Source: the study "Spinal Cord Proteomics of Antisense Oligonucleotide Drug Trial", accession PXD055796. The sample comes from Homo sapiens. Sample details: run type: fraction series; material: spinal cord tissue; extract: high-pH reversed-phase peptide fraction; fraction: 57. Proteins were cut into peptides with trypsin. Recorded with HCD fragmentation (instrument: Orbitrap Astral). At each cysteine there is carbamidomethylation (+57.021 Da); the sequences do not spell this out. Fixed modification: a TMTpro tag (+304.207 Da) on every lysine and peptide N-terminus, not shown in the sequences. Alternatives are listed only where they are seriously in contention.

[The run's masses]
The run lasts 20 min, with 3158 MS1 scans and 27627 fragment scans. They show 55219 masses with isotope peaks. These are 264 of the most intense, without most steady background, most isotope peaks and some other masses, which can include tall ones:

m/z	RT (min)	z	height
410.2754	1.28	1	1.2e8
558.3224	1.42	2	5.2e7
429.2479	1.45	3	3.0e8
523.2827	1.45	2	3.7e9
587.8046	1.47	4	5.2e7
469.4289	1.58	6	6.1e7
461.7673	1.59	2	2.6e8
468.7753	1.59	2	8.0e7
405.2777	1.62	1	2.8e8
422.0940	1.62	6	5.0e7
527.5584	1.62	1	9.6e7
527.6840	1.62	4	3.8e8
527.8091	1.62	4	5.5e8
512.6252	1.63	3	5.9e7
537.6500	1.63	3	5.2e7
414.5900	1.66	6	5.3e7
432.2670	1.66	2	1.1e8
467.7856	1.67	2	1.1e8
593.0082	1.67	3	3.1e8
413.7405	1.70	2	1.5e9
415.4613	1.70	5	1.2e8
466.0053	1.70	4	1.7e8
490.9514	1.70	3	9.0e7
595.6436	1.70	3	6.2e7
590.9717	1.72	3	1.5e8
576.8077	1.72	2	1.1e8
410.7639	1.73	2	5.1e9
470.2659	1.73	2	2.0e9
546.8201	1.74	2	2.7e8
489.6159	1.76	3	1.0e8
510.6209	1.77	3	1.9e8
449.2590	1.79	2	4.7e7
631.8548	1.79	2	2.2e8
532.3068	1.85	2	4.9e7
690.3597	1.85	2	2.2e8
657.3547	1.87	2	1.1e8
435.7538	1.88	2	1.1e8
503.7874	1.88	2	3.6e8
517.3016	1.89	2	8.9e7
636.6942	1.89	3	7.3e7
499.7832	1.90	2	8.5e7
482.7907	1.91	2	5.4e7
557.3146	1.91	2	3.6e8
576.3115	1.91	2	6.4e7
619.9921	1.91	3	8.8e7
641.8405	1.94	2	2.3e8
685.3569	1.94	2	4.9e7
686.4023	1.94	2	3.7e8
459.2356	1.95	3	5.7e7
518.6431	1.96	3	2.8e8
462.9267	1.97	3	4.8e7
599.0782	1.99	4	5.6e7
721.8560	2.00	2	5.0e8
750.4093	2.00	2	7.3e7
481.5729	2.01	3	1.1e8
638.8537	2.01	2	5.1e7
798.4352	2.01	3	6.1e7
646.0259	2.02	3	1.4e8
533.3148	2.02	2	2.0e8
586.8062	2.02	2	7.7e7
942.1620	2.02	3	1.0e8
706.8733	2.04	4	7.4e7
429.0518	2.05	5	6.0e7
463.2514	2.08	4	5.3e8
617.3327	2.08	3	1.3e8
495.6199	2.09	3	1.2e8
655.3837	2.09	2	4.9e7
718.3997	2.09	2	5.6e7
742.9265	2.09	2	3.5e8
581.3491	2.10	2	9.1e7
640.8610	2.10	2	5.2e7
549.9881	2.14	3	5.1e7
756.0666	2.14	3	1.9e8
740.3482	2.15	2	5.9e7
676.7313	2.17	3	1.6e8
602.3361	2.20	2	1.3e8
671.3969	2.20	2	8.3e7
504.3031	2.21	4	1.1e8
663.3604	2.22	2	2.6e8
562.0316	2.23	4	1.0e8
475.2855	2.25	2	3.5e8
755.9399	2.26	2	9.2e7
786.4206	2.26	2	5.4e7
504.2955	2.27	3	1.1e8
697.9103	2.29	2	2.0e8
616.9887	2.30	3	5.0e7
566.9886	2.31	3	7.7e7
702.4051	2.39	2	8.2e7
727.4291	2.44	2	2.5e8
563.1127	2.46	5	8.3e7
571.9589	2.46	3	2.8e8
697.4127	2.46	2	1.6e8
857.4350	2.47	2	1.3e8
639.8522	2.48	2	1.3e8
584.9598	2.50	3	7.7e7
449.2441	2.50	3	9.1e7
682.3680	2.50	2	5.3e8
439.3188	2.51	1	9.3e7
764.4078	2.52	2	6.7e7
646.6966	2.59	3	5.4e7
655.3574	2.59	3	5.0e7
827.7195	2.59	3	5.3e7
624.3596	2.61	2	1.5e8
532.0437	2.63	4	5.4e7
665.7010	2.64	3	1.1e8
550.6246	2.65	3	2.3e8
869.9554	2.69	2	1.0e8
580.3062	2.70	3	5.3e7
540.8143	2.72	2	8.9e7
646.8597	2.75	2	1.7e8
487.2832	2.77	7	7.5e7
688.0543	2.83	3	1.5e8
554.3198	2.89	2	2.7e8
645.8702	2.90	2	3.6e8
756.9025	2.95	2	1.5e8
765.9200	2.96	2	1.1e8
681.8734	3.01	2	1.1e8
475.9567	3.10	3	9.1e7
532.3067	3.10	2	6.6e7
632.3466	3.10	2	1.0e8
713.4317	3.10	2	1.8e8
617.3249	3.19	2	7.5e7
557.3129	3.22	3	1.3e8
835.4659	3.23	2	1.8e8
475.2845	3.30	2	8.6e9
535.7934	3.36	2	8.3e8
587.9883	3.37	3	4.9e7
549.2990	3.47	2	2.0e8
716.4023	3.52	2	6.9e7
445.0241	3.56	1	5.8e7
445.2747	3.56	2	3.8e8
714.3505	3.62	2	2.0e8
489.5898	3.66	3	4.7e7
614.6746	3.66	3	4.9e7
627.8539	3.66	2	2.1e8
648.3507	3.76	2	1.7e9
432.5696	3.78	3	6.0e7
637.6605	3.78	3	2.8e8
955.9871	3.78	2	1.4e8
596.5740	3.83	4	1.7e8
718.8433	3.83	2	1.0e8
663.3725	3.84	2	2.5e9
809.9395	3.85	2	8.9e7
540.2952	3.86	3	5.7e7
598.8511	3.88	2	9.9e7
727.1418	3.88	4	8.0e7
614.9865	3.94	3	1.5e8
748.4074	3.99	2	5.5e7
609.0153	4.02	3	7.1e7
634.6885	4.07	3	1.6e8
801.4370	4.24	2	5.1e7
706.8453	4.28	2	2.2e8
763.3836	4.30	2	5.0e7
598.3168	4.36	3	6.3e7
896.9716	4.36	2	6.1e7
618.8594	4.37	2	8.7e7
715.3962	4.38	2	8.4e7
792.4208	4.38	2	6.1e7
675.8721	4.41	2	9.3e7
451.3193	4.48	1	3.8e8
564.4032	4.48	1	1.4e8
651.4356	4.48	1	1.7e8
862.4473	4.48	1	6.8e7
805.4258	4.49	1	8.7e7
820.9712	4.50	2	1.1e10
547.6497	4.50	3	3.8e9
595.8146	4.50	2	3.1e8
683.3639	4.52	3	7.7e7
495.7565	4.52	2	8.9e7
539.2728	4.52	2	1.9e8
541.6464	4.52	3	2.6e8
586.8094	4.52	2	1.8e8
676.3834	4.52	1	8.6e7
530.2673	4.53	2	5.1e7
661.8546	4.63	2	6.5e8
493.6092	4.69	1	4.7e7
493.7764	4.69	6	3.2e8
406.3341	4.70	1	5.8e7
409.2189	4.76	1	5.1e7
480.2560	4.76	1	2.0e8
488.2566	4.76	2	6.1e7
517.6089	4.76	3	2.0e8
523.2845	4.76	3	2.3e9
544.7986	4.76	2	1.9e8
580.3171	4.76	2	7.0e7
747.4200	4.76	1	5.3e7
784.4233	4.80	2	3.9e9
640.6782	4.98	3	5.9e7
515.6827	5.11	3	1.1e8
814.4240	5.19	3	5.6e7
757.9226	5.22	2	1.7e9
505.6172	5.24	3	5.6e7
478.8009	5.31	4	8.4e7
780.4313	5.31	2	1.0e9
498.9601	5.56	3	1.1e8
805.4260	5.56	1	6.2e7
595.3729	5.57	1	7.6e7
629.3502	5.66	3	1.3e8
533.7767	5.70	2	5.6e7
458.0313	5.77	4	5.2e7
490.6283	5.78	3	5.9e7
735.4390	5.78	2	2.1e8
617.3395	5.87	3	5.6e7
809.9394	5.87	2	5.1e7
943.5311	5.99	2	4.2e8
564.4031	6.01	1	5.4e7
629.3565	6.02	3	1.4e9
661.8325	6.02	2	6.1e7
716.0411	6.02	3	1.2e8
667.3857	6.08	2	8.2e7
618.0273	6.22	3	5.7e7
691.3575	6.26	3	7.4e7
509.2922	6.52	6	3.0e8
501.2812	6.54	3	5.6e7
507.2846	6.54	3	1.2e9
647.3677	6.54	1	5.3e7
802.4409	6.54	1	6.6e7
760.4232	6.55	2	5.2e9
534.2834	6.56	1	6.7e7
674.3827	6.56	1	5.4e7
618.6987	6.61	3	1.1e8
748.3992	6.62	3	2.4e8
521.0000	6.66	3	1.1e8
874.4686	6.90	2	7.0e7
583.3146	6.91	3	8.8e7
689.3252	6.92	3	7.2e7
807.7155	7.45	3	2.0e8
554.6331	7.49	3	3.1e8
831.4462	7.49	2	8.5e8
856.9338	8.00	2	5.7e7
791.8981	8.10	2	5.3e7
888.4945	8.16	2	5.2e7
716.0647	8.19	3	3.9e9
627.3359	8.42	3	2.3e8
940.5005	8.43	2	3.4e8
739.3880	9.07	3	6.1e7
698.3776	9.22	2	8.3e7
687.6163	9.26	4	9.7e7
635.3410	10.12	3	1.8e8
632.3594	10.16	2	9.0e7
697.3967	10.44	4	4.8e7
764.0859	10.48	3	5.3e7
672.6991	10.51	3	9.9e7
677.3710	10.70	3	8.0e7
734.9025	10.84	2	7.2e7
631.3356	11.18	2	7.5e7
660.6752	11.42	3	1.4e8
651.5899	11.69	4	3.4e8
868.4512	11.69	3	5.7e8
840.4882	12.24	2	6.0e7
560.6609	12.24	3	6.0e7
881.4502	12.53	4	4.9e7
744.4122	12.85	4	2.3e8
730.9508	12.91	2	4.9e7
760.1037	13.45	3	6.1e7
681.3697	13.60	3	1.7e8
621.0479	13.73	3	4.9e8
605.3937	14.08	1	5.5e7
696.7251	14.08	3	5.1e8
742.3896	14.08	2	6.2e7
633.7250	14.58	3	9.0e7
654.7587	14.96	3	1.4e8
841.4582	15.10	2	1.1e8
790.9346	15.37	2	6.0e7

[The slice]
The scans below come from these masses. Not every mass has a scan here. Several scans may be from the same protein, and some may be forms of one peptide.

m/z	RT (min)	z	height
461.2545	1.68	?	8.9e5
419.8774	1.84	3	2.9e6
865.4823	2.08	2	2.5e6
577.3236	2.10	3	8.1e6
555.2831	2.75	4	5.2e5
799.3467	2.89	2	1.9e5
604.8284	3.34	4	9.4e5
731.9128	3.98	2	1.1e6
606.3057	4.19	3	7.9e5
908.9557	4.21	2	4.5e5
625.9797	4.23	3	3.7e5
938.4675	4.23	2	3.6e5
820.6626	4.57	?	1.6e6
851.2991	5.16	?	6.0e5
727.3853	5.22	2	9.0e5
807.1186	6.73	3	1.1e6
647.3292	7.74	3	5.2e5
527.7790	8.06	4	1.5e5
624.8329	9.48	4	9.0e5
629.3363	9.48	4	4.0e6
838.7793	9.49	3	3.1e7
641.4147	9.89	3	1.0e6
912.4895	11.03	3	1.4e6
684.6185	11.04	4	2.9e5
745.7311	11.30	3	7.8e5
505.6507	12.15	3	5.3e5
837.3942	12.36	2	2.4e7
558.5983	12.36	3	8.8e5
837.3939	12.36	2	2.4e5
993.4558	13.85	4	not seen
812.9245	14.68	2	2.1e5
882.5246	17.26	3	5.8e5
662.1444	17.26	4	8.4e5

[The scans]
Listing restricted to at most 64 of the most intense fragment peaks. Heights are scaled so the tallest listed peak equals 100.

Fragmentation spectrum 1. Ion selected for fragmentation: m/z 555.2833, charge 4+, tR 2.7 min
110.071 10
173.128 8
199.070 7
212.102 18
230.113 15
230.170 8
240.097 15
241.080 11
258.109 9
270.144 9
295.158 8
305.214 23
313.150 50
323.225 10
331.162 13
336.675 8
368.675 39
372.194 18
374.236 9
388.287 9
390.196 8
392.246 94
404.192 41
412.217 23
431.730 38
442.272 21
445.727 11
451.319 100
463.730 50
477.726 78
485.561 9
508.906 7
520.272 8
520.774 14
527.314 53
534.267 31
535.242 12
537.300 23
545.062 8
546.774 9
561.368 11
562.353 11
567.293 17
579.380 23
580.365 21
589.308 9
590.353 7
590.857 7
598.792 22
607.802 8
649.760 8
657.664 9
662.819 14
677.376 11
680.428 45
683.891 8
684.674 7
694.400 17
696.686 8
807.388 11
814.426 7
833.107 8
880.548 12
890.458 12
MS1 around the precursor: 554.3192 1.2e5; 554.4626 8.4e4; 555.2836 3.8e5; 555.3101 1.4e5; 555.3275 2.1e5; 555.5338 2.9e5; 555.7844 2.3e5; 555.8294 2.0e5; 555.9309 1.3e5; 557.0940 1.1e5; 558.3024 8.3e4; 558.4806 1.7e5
Peak annotations: 451.319 y1, 580.365 y2, 694.400 y3, 442.272 b1, 589.308 b2, 295.158 b2^2, 368.675 b3^2, 807.388 b4, 404.192 b4^2, 477.726 b5^2, 534.267 b6^2, 598.792 b7^2, 662.819 b8^2, 562.353 y2-H2O, 677.376 y3-NH3, 567.293 y7-H2O^2, 110.071 H immonium, 305.214 whole tag
Possible sequences:
#1 HM(+15.99)M(+15.99)AFIEQEANEK (confidence 99%)
Source protein: V-type proton ATPase subunit E 1 (ATP6V1E1, P36543) (or a close relative)

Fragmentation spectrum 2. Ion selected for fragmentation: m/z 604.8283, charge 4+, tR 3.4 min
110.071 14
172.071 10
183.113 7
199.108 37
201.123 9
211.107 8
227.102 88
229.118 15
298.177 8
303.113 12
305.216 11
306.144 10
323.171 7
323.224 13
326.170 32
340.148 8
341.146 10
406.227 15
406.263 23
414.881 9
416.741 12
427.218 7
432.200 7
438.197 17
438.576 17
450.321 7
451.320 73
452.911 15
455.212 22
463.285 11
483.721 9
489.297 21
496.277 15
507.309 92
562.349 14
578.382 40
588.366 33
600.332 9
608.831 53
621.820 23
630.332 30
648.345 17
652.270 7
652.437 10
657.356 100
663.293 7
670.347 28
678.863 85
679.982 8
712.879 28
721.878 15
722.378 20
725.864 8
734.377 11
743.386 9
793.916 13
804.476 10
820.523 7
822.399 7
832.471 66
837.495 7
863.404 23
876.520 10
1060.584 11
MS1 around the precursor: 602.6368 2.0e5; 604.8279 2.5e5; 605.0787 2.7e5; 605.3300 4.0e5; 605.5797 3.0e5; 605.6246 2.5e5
Peak annotations: 451.320 y1, 630.332 y8^2, 678.863 y9^2, 452.911 y9^3, 743.386 y10^2, 406.263 b1, 507.309 b2, 832.471 b5, 1060.584 b7, 621.820 y8-NH3^2, 670.347 y9-NH3^2, 734.377 y10-H2O^2, 489.297 b2-H2O, 588.366 b3-H2O, 578.382 a3, 804.476 a5, 600.332 p-H2O^4, 183.113 TV-H2O internal, 199.108 PE-CO internal, 201.123 TV internal, 211.107 EV-H2O internal, 227.102 PE internal, 229.118 EV internal, 298.177 TVP internal, 323.171 PPQ internal, 326.170 VPE internal, 341.146 PQD internal, 427.218 TVPE internal, 438.197 PPQD internal, 455.212 PEVE internal, 652.270 PQDSHS internal, 110.071 H immonium, 305.216 whole tag
Possible sequences:
#1 TTVPEVEPPQDSHSR(+0.98)K (confidence 25%)
#2 TTVPEVEPPQ(+0.98)DSHSRK (confidence 10%)
Source protein: Peripherin (PRPH, P41219), if the peptide is right

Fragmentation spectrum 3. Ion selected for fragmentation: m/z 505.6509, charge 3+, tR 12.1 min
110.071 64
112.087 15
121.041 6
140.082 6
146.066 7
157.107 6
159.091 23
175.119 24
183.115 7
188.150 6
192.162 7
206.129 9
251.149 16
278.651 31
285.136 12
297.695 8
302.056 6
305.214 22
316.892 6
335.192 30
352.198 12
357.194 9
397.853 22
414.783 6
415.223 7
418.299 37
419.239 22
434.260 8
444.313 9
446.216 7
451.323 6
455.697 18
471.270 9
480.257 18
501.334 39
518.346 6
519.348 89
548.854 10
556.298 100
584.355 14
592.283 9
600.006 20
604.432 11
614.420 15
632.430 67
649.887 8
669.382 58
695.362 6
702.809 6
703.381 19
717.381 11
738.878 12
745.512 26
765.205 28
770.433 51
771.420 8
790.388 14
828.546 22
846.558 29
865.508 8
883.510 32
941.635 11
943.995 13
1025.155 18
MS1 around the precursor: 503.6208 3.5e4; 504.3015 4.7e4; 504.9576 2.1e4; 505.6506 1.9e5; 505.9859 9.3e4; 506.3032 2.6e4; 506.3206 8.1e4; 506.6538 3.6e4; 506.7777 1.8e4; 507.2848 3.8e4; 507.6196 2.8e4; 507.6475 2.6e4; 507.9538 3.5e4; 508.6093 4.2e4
Peak annotations: 175.119 y1, 419.239 y3, 556.298 y4, 278.651 y4^2, 669.382 y5, 335.192 y5^2, 770.433 y6, 883.510 y7, 418.299 b1, 519.348 b2, 632.430 b3, 745.512 b4, 846.558 b5, 548.854 b7^2, 157.107 y1-H2O, 865.508 y7-H2O, 501.334 b2-H2O, 614.420 b3-H2O, 828.546 b5-H2O, 941.635 b6-H2O, 604.432 a3, 251.149 LH internal, 285.136 HF internal, 352.198 TLH internal, 110.071 H immonium, 112.087 R-NH3 immonium, 305.214 whole tag
Possible sequences:
#1 LTLLTLHFPR (confidence 99%)
Source protein: DNA repair endonuclease XPF (ERCC4, Q92889)

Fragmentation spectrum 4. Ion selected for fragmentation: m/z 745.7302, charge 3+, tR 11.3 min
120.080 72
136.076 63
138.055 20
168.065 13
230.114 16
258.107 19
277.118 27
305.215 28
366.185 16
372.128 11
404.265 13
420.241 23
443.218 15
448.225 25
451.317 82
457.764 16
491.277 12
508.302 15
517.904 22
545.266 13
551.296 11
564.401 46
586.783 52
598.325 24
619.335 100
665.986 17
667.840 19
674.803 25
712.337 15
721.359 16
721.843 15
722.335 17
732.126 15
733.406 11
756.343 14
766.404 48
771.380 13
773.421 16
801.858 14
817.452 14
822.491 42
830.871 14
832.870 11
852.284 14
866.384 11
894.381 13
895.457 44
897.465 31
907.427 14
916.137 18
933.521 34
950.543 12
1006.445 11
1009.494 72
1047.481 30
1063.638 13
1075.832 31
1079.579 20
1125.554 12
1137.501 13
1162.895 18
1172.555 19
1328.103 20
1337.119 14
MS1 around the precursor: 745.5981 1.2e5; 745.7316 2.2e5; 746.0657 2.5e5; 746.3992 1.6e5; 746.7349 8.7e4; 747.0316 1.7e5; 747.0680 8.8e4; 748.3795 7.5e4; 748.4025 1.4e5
Peak annotations: 451.317 y1, 564.401 y2, 822.491 y4, 950.543 y5, 1063.638 y6, 420.241 b1, 491.277 b2, 619.335 b3, 766.404 b4, 895.457 b5, 1009.494 b6, 1172.555 b7, 933.521 y5-NH3, 230.114 QE-CO internal, 258.107 QE internal, 277.118 FE internal, 120.080 F immonium, 136.076 Y immonium, 305.215 whole tag
Possible sequences:
#1 DAQFENYLQEELK (confidence 99%)
Source protein: Septin-8 (SEPTIN8, Q92599)

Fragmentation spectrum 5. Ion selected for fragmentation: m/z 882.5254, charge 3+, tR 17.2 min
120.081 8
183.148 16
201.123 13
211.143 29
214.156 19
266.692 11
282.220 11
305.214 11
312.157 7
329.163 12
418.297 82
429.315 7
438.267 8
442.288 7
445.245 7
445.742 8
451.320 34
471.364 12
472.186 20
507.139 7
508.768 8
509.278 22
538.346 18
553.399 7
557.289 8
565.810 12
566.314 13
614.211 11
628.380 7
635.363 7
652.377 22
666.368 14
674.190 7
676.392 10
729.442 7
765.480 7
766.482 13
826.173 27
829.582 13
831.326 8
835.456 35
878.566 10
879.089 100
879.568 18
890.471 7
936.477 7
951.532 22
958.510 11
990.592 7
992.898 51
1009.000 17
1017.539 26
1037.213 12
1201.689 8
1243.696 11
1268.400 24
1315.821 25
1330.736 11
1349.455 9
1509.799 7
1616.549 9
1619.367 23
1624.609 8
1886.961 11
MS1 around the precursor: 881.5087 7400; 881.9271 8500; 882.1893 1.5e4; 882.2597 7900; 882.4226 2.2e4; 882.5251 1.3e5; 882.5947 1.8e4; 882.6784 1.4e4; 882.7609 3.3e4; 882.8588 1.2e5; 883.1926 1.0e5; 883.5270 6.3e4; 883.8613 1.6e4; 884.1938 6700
Peak annotations: 451.320 y1, 538.346 y2, 765.480 y4, 878.566 y5, 1315.821 y9, 418.297 b1, 1017.539 b7, 1243.696 b9, 1330.736 b10, 635.363 y3-NH3, 472.186 PCVD internal, 305.214 whole tag
Possible sequences:
#1 IPCVDAGLISPLVQLLNSK (confidence 90%)
Source protein: Rap1 GTPase-GDP dissociation stimulator 1 (RAP1GDS1, P52306)

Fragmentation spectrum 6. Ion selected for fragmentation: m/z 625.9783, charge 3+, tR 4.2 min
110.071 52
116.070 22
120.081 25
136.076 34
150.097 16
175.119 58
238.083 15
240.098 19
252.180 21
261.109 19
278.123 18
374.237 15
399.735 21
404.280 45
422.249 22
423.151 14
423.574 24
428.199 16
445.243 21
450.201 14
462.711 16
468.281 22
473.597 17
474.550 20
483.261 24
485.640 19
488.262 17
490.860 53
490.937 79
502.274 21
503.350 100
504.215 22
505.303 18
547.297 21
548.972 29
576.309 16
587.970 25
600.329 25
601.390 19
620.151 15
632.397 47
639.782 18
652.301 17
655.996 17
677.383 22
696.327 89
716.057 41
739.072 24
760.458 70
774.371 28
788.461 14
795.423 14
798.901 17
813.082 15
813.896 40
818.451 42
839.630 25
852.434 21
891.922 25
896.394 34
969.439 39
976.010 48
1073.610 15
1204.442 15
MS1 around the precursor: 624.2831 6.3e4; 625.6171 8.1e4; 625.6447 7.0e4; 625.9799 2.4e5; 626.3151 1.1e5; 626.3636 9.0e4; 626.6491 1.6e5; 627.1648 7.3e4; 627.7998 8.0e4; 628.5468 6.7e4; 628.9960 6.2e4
Peak annotations: 175.119 y1, 696.327 y5, 969.439 y7, 404.280 b1, 503.350 b2, 632.397 b3, 760.458 b4, 450.201 y3-NH3, 136.076 Y immonium
Possible sequences:
#1 VVEQM(+15.99)CITQYER (confidence 99%)
Source protein: Major prion protein (PRNP, P04156)

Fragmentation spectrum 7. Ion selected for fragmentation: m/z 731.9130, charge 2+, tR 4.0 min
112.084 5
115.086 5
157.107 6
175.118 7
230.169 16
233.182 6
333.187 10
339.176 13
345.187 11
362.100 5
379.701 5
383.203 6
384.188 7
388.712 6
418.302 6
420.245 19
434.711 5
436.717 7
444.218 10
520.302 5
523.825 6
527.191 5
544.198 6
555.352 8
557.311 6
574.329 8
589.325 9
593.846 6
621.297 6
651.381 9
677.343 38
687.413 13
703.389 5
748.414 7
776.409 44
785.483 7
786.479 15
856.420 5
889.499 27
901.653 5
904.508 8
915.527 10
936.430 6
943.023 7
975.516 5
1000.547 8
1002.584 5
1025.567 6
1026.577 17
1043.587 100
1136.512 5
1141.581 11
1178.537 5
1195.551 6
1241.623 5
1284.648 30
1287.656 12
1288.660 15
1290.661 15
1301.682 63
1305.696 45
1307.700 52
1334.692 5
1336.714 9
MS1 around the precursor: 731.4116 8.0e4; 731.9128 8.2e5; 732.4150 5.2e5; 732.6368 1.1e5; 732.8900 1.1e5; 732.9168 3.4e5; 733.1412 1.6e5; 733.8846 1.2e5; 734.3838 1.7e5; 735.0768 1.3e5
Peak annotations: 175.118 y1, 333.187 y3, 574.329 y5, 687.413 y6, 786.479 y7, 915.527 y8, 1043.587 y9, 420.245 b1, 677.343 b3, 776.409 b4, 889.499 b5, 1002.584 b6, 157.107 y1-H2O, 444.218 y4-NH3, 557.311 y5-NH3, 1025.567 y9-H2O, 1026.577 y9-NH3, 520.302 a2, 748.414 a4
Possible sequences:
#1 DQEVLLQTGR (confidence 99%)
Source protein: Rap1 GTPase-GDP dissociation stimulator 1 (RAP1GDS1, P52306)

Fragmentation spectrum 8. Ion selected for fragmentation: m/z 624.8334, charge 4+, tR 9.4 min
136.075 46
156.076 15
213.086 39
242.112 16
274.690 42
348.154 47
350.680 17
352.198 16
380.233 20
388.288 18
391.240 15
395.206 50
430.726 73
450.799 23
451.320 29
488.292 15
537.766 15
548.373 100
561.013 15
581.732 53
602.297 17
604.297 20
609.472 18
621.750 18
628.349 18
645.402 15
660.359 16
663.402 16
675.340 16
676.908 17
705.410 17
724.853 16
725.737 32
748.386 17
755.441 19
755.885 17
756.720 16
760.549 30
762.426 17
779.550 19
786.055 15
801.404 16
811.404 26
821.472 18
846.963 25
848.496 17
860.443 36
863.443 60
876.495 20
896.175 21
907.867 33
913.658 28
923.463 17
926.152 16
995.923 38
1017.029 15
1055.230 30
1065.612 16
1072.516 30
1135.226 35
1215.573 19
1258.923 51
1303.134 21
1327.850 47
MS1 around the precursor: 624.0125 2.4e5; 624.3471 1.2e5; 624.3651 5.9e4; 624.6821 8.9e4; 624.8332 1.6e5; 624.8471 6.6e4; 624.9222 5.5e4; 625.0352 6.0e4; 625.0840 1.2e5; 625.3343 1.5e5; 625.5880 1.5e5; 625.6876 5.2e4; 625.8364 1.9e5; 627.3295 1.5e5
Peak annotations: 451.320 y1, 548.373 y2, 274.690 y2^2, 663.402 y3, 660.359 b4, 860.443 b6, 1072.516 b8, 136.075 Y immonium
Possible sequences:
#1 NTGT(-18.01)EAPDYLATVDVDPK (confidence 15%)
#2 NT(-18.01)GTEAPDYLATVDVDPK (confidence 15%)
Source protein: Methanethiol oxidase (SELENBP1, Q13228), if the peptide is right

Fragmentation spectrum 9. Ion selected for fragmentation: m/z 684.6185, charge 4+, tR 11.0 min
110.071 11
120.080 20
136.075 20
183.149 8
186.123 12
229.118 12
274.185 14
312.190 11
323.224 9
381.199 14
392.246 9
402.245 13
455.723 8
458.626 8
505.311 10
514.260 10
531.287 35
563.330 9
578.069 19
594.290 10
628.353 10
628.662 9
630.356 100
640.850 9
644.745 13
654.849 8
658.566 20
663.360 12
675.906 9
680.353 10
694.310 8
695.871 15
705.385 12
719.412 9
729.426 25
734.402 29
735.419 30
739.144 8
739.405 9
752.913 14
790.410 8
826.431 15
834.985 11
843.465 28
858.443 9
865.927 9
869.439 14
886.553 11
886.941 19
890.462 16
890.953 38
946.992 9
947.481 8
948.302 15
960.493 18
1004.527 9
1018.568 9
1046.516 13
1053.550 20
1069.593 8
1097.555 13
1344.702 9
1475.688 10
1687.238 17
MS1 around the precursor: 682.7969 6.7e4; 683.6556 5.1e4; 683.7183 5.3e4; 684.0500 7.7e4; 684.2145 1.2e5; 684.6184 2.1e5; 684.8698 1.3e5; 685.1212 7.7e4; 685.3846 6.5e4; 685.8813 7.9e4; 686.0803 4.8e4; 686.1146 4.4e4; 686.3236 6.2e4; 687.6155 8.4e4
Peak annotations: 274.185 y2, 402.245 y3, 531.287 y4, 630.356 y5, 729.426 y6, 843.465 y7, 392.246 b1, 734.402 b4, 960.493 b6, 1097.555 b7, 890.462 b13^2, 946.992 b14^2, 1053.550 b16^2, 514.260 y4-NH3, 826.431 y7-NH3, 695.871 b10-H2O^2, 680.353 p-NH3^4, 229.118 VE internal, 312.190 PLT internal, 110.071 H immonium
Possible sequences:
#1 SINDPEHPLTLEELNVVEQVR (confidence 99%)
Source protein: Cytosolic iron-sulfur assembly component 2B (CIAO2B, Q9Y3D0)

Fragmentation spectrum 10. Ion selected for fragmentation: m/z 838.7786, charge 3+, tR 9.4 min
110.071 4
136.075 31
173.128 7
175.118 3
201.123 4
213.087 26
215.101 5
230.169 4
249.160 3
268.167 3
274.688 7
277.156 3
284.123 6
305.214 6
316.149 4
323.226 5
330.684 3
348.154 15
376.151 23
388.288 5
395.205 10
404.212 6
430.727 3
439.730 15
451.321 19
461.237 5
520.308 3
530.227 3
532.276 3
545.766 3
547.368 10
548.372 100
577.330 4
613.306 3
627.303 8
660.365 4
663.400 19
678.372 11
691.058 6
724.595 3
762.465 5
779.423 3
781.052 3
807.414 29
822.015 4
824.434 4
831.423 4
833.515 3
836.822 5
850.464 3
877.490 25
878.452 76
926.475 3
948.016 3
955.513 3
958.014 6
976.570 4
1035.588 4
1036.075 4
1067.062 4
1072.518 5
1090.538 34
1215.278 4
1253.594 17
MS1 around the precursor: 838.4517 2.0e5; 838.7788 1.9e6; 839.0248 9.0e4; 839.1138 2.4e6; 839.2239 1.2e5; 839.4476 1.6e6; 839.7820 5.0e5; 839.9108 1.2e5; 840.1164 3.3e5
Peak annotations: 451.321 y1, 548.372 y2, 274.688 y2^2, 663.400 y3, 762.465 y4, 877.490 y5, 976.570 y6, 520.308 b2, 577.330 b3, 678.372 b4, 807.414 b5, 878.452 b6, 1090.538 b8, 1253.594 b9, 660.365 b4-H2O, 1072.518 b8-H2O, 779.423 a5, 173.128 TV-CO internal, 201.123 TV internal, 213.087 PD internal, 215.101 VD internal, 249.160 YL-CO internal, 277.156 YL internal, 284.123 APD internal, 316.149 TVD internal, 376.151 PDY internal, 136.075 Y immonium, 305.214 whole tag
Possible sequences:
#1 NTGTEAPDYLATVDVDPK (confidence 99%)
Source protein: Methanethiol oxidase (SELENBP1, Q13228)

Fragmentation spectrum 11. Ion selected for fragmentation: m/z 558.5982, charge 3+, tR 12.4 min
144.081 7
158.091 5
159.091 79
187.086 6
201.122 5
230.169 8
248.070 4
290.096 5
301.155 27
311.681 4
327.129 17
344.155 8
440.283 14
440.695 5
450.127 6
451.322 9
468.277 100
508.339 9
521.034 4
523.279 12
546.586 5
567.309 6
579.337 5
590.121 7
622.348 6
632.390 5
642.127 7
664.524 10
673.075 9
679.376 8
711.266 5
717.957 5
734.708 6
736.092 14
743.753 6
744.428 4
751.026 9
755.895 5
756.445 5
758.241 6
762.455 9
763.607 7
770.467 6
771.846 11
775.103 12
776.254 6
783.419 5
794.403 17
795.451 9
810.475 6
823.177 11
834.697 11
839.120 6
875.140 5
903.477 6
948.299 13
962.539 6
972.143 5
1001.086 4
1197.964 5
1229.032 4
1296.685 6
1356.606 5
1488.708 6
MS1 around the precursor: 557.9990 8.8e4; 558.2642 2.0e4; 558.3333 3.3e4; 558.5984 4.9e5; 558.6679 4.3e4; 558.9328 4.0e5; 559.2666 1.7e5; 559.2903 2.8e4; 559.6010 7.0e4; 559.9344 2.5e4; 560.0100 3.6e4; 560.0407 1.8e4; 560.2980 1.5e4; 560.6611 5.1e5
Peak annotations: 468.277 b1, 622.348 b3, 679.376 b4, 794.403 b5, 1356.606 b10, 440.283 a1, 290.096 SSD internal, 327.129 PGGD internal, 450.127 DCSS internal, 159.091 W immonium
Possible sequences:
#1 YPGGDCSSDIWI (confidence 90%)
Source protein: Methanethiol oxidase (SELENBP1, Q13228)

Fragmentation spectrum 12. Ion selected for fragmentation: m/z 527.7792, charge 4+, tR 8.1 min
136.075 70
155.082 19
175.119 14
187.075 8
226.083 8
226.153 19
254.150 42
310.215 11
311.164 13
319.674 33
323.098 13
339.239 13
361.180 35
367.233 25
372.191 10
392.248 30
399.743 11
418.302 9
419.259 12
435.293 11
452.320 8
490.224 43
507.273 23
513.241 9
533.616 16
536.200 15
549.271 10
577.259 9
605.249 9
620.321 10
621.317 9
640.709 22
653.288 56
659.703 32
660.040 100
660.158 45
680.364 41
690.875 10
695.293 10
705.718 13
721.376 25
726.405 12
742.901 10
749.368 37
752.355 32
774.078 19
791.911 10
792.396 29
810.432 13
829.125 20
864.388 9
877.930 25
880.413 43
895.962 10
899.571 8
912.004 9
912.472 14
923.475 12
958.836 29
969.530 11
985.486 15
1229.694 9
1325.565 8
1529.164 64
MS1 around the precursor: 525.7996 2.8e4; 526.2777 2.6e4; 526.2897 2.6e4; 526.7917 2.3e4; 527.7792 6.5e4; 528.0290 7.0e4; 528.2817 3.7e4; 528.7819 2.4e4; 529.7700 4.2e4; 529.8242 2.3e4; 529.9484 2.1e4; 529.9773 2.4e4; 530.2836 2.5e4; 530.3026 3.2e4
Peak annotations: 175.119 y1, 361.180 y3, 490.224 y4, 653.288 y5, 752.355 y6, 880.413 y7, 680.364 y12^2, 392.248 b1, 507.273 b2, 621.317 b3, 749.368 b4, 985.486 b7-NH3, 721.376 a4, 254.150 PGV internal, 367.233 PGVL internal, 136.075 Y immonium
Possible sequences:
#1 SDNQPGVLIQVYEGER (confidence 99%)
Source protein: Heat shock cognate 71 kDa protein (HSPA8, P11142) (or a close relative)

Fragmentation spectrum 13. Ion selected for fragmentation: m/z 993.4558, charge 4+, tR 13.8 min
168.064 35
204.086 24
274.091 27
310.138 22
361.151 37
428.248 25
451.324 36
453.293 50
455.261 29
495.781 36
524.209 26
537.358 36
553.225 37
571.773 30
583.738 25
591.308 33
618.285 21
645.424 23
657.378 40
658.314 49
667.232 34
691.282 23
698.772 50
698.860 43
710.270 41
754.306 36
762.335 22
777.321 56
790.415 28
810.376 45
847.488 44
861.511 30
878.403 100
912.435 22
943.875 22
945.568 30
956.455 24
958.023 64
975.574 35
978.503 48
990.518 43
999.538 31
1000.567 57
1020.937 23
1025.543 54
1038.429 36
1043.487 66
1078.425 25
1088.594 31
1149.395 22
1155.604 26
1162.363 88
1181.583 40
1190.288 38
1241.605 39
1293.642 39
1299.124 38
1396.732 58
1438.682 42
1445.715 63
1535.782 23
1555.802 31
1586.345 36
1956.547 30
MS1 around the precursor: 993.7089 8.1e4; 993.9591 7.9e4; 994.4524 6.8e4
Peak annotations: 1000.567 y9, 1396.732 y13, 698.860 y13^2, 1181.583 y22^2, 878.403 b5, 1038.429 b6
Possible sequences:
#1 AEDEECENDGVGGNLLCSYGTPPDSPGNLLSFPR (confidence 60%)
Source protein: Phosphatidylinositol 5-phosphate 4-kinase type-2 beta (PIP4K2B, P78356), if the peptide is right

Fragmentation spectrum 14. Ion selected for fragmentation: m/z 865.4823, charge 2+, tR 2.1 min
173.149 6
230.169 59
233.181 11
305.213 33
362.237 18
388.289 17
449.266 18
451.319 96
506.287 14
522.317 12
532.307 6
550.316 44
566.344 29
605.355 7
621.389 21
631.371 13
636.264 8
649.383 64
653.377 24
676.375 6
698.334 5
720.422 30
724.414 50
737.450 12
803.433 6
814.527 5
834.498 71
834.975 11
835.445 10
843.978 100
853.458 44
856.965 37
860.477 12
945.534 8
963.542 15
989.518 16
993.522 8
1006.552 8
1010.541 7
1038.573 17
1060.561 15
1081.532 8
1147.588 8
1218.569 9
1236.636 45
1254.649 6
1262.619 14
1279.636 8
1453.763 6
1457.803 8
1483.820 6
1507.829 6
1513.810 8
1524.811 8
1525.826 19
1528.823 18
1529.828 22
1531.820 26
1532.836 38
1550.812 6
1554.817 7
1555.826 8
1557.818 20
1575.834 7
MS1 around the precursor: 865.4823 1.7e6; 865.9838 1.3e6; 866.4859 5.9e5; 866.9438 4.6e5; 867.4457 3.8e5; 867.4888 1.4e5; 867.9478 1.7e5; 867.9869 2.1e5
Peak annotations: 451.319 y1, 566.344 y2, 653.377 y3, 724.414 y4, 853.458 y5, 1010.541 y6, 362.237 b1, 449.266 b2, 550.316 b3, 649.383 b4, 720.422 b5, 1006.552 b7, 1279.636 b10, 835.445 y5-H2O, 993.522 y6-NH3, 532.307 b3-H2O, 631.371 b4-H2O, 860.477 b6-NH3, 989.518 b7-NH3, 1060.561 b8-NH3, 1147.588 b9-NH3, 1262.619 b10-NH3, 522.317 a3, 621.389 a4, 856.965 p-NH3^2, 305.213 whole tag
Possible sequences:
#1 GSTVAR(+0.98)EASDK (confidence 90%)
Source protein: Phosphatidylinositol 5-phosphate 4-kinase type-2 beta (PIP4K2B, P78356) (or a close relative)

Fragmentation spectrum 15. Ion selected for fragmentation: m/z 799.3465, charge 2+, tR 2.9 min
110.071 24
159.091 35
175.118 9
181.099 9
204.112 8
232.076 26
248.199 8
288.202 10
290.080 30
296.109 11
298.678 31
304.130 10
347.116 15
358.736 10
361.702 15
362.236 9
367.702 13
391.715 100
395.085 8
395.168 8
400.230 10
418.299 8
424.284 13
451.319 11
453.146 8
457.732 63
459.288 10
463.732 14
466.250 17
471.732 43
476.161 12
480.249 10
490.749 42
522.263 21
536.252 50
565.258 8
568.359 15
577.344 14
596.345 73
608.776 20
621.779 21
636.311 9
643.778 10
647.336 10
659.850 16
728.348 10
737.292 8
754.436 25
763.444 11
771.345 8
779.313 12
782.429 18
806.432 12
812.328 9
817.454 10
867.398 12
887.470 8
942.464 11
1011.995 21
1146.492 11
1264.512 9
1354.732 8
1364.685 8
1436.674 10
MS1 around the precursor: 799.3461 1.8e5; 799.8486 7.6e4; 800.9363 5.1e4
Peak annotations: 362.236 b1, 459.288 b2, 596.345 b3, 782.429 b4, 942.464 b5, 471.732 b5^2, 536.252 b6^2, 608.776 b7-H2O^2, 568.359 a3, 754.436 a4, 453.146 CEY internal, 476.161 WCE internal, 110.071 H immonium, 159.091 W immonium
Possible sequences:
#1 GPHWCEYCAN (confidence 98%)
Source protein: N-chimaerin (CHN1, P15882) (or a close relative)

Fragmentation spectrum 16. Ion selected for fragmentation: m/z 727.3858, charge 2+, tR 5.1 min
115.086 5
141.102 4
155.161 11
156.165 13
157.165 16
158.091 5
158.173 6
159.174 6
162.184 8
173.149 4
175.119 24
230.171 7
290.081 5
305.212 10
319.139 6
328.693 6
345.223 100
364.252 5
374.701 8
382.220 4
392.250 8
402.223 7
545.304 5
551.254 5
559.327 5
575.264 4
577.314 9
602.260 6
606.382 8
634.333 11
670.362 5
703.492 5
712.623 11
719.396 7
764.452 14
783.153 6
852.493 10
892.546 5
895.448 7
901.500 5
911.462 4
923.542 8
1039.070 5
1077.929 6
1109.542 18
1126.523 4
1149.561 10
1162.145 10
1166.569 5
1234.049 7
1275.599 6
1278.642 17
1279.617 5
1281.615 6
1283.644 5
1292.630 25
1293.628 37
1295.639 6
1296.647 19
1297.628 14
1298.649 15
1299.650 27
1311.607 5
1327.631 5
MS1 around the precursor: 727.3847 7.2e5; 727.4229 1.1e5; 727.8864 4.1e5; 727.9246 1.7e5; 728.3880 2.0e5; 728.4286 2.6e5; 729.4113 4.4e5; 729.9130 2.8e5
Peak annotations: 175.119 y1, 345.223 y3, 559.327 y5, 392.250 b1, 606.382 b3, 895.448 b5, 1109.542 b7, 1166.569 b8, 158.091 y1-NH3, 670.362 y6-H2O, 364.252 a1, 305.212 whole tag
Possible sequences:
#1 SLTCEVDGLR (confidence 98%)
Source protein: Peripherin (PRPH, P41219)

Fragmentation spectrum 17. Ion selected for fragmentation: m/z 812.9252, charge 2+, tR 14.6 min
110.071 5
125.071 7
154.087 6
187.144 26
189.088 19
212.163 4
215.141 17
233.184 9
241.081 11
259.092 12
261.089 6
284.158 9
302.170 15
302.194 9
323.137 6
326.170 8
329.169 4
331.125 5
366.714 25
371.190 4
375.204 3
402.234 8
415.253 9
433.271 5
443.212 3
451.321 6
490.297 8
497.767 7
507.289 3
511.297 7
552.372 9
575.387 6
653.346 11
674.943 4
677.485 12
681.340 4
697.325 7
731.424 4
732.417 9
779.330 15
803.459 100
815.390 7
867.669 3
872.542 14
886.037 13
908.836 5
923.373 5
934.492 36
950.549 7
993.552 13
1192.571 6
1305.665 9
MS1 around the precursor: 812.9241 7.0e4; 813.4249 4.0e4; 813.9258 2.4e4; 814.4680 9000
Peak annotations: 433.271 b1, 490.297 b2, 732.417 b4, 803.459 b5, 934.492 b6, 1192.571 b8, 1305.665 b9, 189.088 y2-H2O, 302.170 y3-H2O, 415.253 y4-H2O, 575.387 a3, 371.190 GLEA internal
Possible sequences:
#1 QGLEAMEEILTS (confidence 99%)
Source protein: Secernin-1 (SCRN1, Q12765)

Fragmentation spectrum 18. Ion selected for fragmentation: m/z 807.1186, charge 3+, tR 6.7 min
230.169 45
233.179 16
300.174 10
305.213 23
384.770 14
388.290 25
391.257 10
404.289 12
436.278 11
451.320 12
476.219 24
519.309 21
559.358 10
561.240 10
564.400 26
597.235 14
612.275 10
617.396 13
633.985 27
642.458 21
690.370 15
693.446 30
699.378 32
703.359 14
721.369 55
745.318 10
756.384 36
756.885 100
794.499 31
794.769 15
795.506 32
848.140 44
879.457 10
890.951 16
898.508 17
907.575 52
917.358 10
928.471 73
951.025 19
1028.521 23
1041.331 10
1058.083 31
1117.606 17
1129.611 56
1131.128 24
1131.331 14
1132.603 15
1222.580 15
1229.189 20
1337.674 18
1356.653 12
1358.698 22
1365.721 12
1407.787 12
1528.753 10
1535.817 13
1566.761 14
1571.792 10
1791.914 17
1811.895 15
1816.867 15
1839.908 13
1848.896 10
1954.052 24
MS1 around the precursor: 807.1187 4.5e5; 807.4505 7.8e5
Peak annotations: 451.320 y1, 564.400 y2, 693.446 y3, 794.499 y4, 907.575 y5, 951.025 y11^2, 404.289 b1, 519.309 b2, 721.369 b4, 699.378 b7^2, 756.885 b8^2, 928.471 b11^2, 898.508 y10-H2O^2, 703.359 b4-H2O, 690.370 b7-H2O^2, 305.213 whole tag, 795.506 y4 13C
Possible sequences:
#1 VDSDKEDDITELK (confidence 99%)
Source protein: Rap1 GTPase-GDP dissociation stimulator 1 (RAP1GDS1, P52306)

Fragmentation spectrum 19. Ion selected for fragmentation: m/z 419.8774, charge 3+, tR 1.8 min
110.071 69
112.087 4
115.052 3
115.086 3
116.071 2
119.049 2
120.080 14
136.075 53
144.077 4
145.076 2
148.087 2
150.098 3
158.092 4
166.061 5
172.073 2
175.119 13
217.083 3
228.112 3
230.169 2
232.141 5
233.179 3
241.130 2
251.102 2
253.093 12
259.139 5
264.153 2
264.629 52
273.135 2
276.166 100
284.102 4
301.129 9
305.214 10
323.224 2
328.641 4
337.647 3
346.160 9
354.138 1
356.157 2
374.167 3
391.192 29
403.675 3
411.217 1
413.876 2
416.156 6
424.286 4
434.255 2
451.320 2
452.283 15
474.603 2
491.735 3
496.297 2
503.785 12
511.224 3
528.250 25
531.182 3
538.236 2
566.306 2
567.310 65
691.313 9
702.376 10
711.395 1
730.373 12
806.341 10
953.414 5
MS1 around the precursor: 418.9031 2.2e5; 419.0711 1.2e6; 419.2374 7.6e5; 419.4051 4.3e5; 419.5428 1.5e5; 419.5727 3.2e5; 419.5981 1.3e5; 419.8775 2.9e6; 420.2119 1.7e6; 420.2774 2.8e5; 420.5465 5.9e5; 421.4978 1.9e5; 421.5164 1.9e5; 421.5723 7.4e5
Peak annotations: 175.119 y1, 276.166 y2, 391.192 y3, 528.250 y4, 264.629 y4^2, 691.313 y5, 346.160 y5^2, 806.341 y6, 403.675 y6^2, 452.283 b1, 567.310 b2, 730.373 b3, 491.735 b5^2, 158.092 y1-NH3, 259.139 y2-NH3, 374.167 y3-NH3, 511.224 y4-NH3, 337.647 y5-NH3^2, 424.286 a1, 702.376 a3, 413.876 p-H2O^3, 217.083 DT internal, 253.093 HD internal, 273.135 YH-CO internal, 301.129 YH internal, 354.138 HDT internal, 416.156 DYH internal, 531.182 DYHD internal, 110.071 H immonium, 112.087 R-NH3 immonium, 120.080 F immonium, 136.075 Y immonium, 305.214 whole tag
Possible sequences:
#1 FDYHDTR (confidence 99%)
Source protein: Septin-8 (SEPTIN8, Q92599)

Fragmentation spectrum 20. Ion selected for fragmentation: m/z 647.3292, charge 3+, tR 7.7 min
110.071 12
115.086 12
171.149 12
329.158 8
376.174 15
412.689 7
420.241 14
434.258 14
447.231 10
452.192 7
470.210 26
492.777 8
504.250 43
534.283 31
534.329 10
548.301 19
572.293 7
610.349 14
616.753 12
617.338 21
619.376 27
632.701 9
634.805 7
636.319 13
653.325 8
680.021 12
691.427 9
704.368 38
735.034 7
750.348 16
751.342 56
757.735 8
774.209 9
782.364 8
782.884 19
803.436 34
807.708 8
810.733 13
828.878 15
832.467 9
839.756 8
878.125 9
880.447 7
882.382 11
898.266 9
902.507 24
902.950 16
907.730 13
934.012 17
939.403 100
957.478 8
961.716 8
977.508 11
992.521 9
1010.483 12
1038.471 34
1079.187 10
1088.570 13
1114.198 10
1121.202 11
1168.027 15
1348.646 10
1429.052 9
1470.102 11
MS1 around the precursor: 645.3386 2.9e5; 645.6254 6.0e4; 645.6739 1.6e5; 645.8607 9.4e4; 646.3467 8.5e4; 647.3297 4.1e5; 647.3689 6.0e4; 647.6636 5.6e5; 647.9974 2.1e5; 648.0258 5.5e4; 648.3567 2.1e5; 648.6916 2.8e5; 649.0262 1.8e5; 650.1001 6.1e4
Peak annotations: 447.231 y4, 504.250 y5, 617.338 y6, 704.368 y7, 803.436 y8, 902.507 y9, 420.241 b1, 636.319 b3, 751.342 b4, 882.382 b5, 939.403 b6, 1038.471 b7, 329.158 y3-NH3, 492.777 y10-NH3^2, 1010.483 a7
Possible sequences:
#1 DSEDMGVVVSLGTGNR (confidence 99%)
Source protein: Double-stranded RNA-specific adenosine deaminase (ADAR, P55265)

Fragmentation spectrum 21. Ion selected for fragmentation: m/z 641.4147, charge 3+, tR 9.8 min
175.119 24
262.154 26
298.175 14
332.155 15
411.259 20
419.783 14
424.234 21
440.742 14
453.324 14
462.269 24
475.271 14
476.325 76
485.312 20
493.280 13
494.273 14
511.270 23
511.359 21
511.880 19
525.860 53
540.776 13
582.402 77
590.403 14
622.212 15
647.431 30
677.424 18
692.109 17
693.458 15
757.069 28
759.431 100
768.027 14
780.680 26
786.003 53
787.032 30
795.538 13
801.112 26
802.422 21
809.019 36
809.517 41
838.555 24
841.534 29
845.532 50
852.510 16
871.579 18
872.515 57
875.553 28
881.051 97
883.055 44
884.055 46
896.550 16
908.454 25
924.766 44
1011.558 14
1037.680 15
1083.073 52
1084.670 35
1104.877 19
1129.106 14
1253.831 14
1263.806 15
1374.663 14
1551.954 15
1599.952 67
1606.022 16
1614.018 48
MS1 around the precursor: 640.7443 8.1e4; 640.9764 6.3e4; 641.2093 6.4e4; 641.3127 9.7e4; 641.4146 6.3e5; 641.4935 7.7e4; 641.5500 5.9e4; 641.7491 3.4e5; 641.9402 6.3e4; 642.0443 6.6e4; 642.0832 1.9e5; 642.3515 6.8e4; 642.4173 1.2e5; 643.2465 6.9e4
Peak annotations: 175.119 y1, 262.154 y2, 462.269 y4, 759.431 y7, 872.515 y8, 1084.670 y10, 838.555 b2, 419.783 b2^2, 476.325 b3^2, 525.860 b4^2, 582.402 b5^2, 332.155 y3-NH3, 298.175 LPS internal, 411.259 LPSL internal
Possible sequences:
#1 TKLVLPSLISSR (confidence 99%)
Source protein: Methanethiol oxidase (SELENBP1, Q13228)

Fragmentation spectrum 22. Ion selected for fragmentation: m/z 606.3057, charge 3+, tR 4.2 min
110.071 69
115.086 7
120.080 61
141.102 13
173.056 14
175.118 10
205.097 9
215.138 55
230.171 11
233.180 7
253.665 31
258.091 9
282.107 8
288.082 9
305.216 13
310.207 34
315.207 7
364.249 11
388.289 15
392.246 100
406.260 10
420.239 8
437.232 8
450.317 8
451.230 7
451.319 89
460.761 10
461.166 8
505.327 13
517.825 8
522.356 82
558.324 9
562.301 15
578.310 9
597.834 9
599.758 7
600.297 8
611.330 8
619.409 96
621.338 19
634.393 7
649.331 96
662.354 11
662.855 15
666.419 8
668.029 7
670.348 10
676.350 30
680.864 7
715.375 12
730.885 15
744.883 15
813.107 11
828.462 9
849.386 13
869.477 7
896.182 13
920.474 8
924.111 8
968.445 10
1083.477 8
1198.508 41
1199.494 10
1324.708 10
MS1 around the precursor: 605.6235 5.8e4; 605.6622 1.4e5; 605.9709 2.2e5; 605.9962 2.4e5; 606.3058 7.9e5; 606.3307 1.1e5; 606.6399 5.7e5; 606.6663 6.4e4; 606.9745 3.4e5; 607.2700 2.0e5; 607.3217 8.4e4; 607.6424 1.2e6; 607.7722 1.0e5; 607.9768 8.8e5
Peak annotations: 451.319 y1, 522.356 y2, 619.409 y3, 310.207 y3^2, 392.246 b1, 649.331 b3, 968.445 b6, 1083.477 b7, 1198.508 b8, 505.327 y2-NH3, 364.249 a1, 621.338 a3, 600.297 p-H2O^3, 173.056 GD internal, 205.097 FG internal, 258.091 PC internal, 288.082 GDD internal, 120.080 F immonium, 305.216 whole tag
Possible sequences:
#1 SPCFGDDDPAK (confidence 99%)
Source protein: Secernin-1 (SCRN1, Q12765)

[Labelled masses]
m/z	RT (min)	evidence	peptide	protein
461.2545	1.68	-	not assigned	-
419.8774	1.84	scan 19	FDYHDTR	SEPTIN8
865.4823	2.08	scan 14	GSTVAR(+0.98)EASDK	PIP4K2B (or a close relative)
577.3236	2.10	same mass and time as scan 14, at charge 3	GSTVAR(+0.98)EASDK	PIP4K2B (or a close relative)
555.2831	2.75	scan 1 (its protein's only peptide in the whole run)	HM(+15.99)M(+15.99)AFIEQEANEK	ATP6V1E1 (or a close relative) (rests on one peptide)
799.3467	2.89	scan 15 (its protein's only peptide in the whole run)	GPHWCEYCAN	CHN1 (or a close relative) (rests on one peptide)
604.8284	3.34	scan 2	TTVPEVEPPQDSHSR(+0.98)K (only a guess)	PRPH, if the peptide is right
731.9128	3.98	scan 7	DQEVLLQTGR	RAP1GDS1
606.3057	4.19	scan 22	SPCFGDDDPAK	SCRN1
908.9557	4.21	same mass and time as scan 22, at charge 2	SPCFGDDDPAK	SCRN1
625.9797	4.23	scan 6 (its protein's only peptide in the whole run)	VVEQM(+15.99)CITQYER	PRNP (rests on one peptide)
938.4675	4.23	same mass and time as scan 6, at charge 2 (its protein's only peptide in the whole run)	VVEQM(+15.99)CITQYER	PRNP (rests on one peptide)
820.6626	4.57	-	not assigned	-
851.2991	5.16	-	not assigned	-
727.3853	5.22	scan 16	SLTCEVDGLR	PRPH
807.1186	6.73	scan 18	VDSDKEDDITELK	RAP1GDS1
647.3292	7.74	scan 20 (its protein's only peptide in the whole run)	DSEDMGVVVSLGTGNR	ADAR (rests on one peptide)
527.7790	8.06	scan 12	SDNQPGVLIQVYEGER	HSPA8 (or a close relative)
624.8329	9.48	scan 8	NTGT(-18.01)EAPDYLATVDVDPK (only a guess)	SELENBP1, if the peptide is right
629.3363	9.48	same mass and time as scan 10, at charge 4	NTGTEAPDYLATVDVDPK	SELENBP1
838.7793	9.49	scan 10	NTGTEAPDYLATVDVDPK	SELENBP1
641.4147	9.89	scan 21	TKLVLPSLISSR	SELENBP1
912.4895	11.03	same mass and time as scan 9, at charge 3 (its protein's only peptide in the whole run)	SINDPEHPLTLEELNVVEQVR	CIAO2B (rests on one peptide)
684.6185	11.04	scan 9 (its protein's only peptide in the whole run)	SINDPEHPLTLEELNVVEQVR	CIAO2B (rests on one peptide)
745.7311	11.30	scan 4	DAQFENYLQEELK	SEPTIN8
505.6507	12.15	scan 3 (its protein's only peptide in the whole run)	LTLLTLHFPR	ERCC4 (rests on one peptide)
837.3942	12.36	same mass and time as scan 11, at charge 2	YPGGDCSSDIWI	SELENBP1
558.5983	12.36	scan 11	YPGGDCSSDIWI	SELENBP1
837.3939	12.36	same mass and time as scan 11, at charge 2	YPGGDCSSDIWI	SELENBP1
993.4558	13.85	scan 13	AEDEECENDGVGGNLLCSYGTPPDSPGNLLSFPR (uncertain)	PIP4K2B, if the peptide is right
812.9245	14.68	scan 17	QGLEAMEEILTS	SCRN1
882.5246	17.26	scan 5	IPCVDAGLISPLVQLLNSK	RAP1GDS1
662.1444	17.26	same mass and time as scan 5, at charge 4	IPCVDAGLISPLVQLLNSK	RAP1GDS1

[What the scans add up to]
- Scans 4 and 19: 2 peptides of Septin-8 (SEPTIN8, Q92599). These scans cover residues 125-137 and 143-149 of its 483 residues.
- Scans 5, 7 and 18: 3 peptides of Rap1 GTPase-GDP dissociation stimulator 1 (RAP1GDS1, P52306). These scans cover residues 83-111 and 278-290 of its 607 residues.
- Scans 10, 11 and 21: 3 peptides of Methanethiol oxidase (SELENBP1, Q13228). These scans cover residues 35-52, 92-103 and 461-472 of its 472 residues. Scan 8 may belong here too.
- Scans 17 and 22: 2 peptides of Secernin-1 (SCRN1, Q12765). These scans cover residues 322-332 and 378-389 of its 414 residues.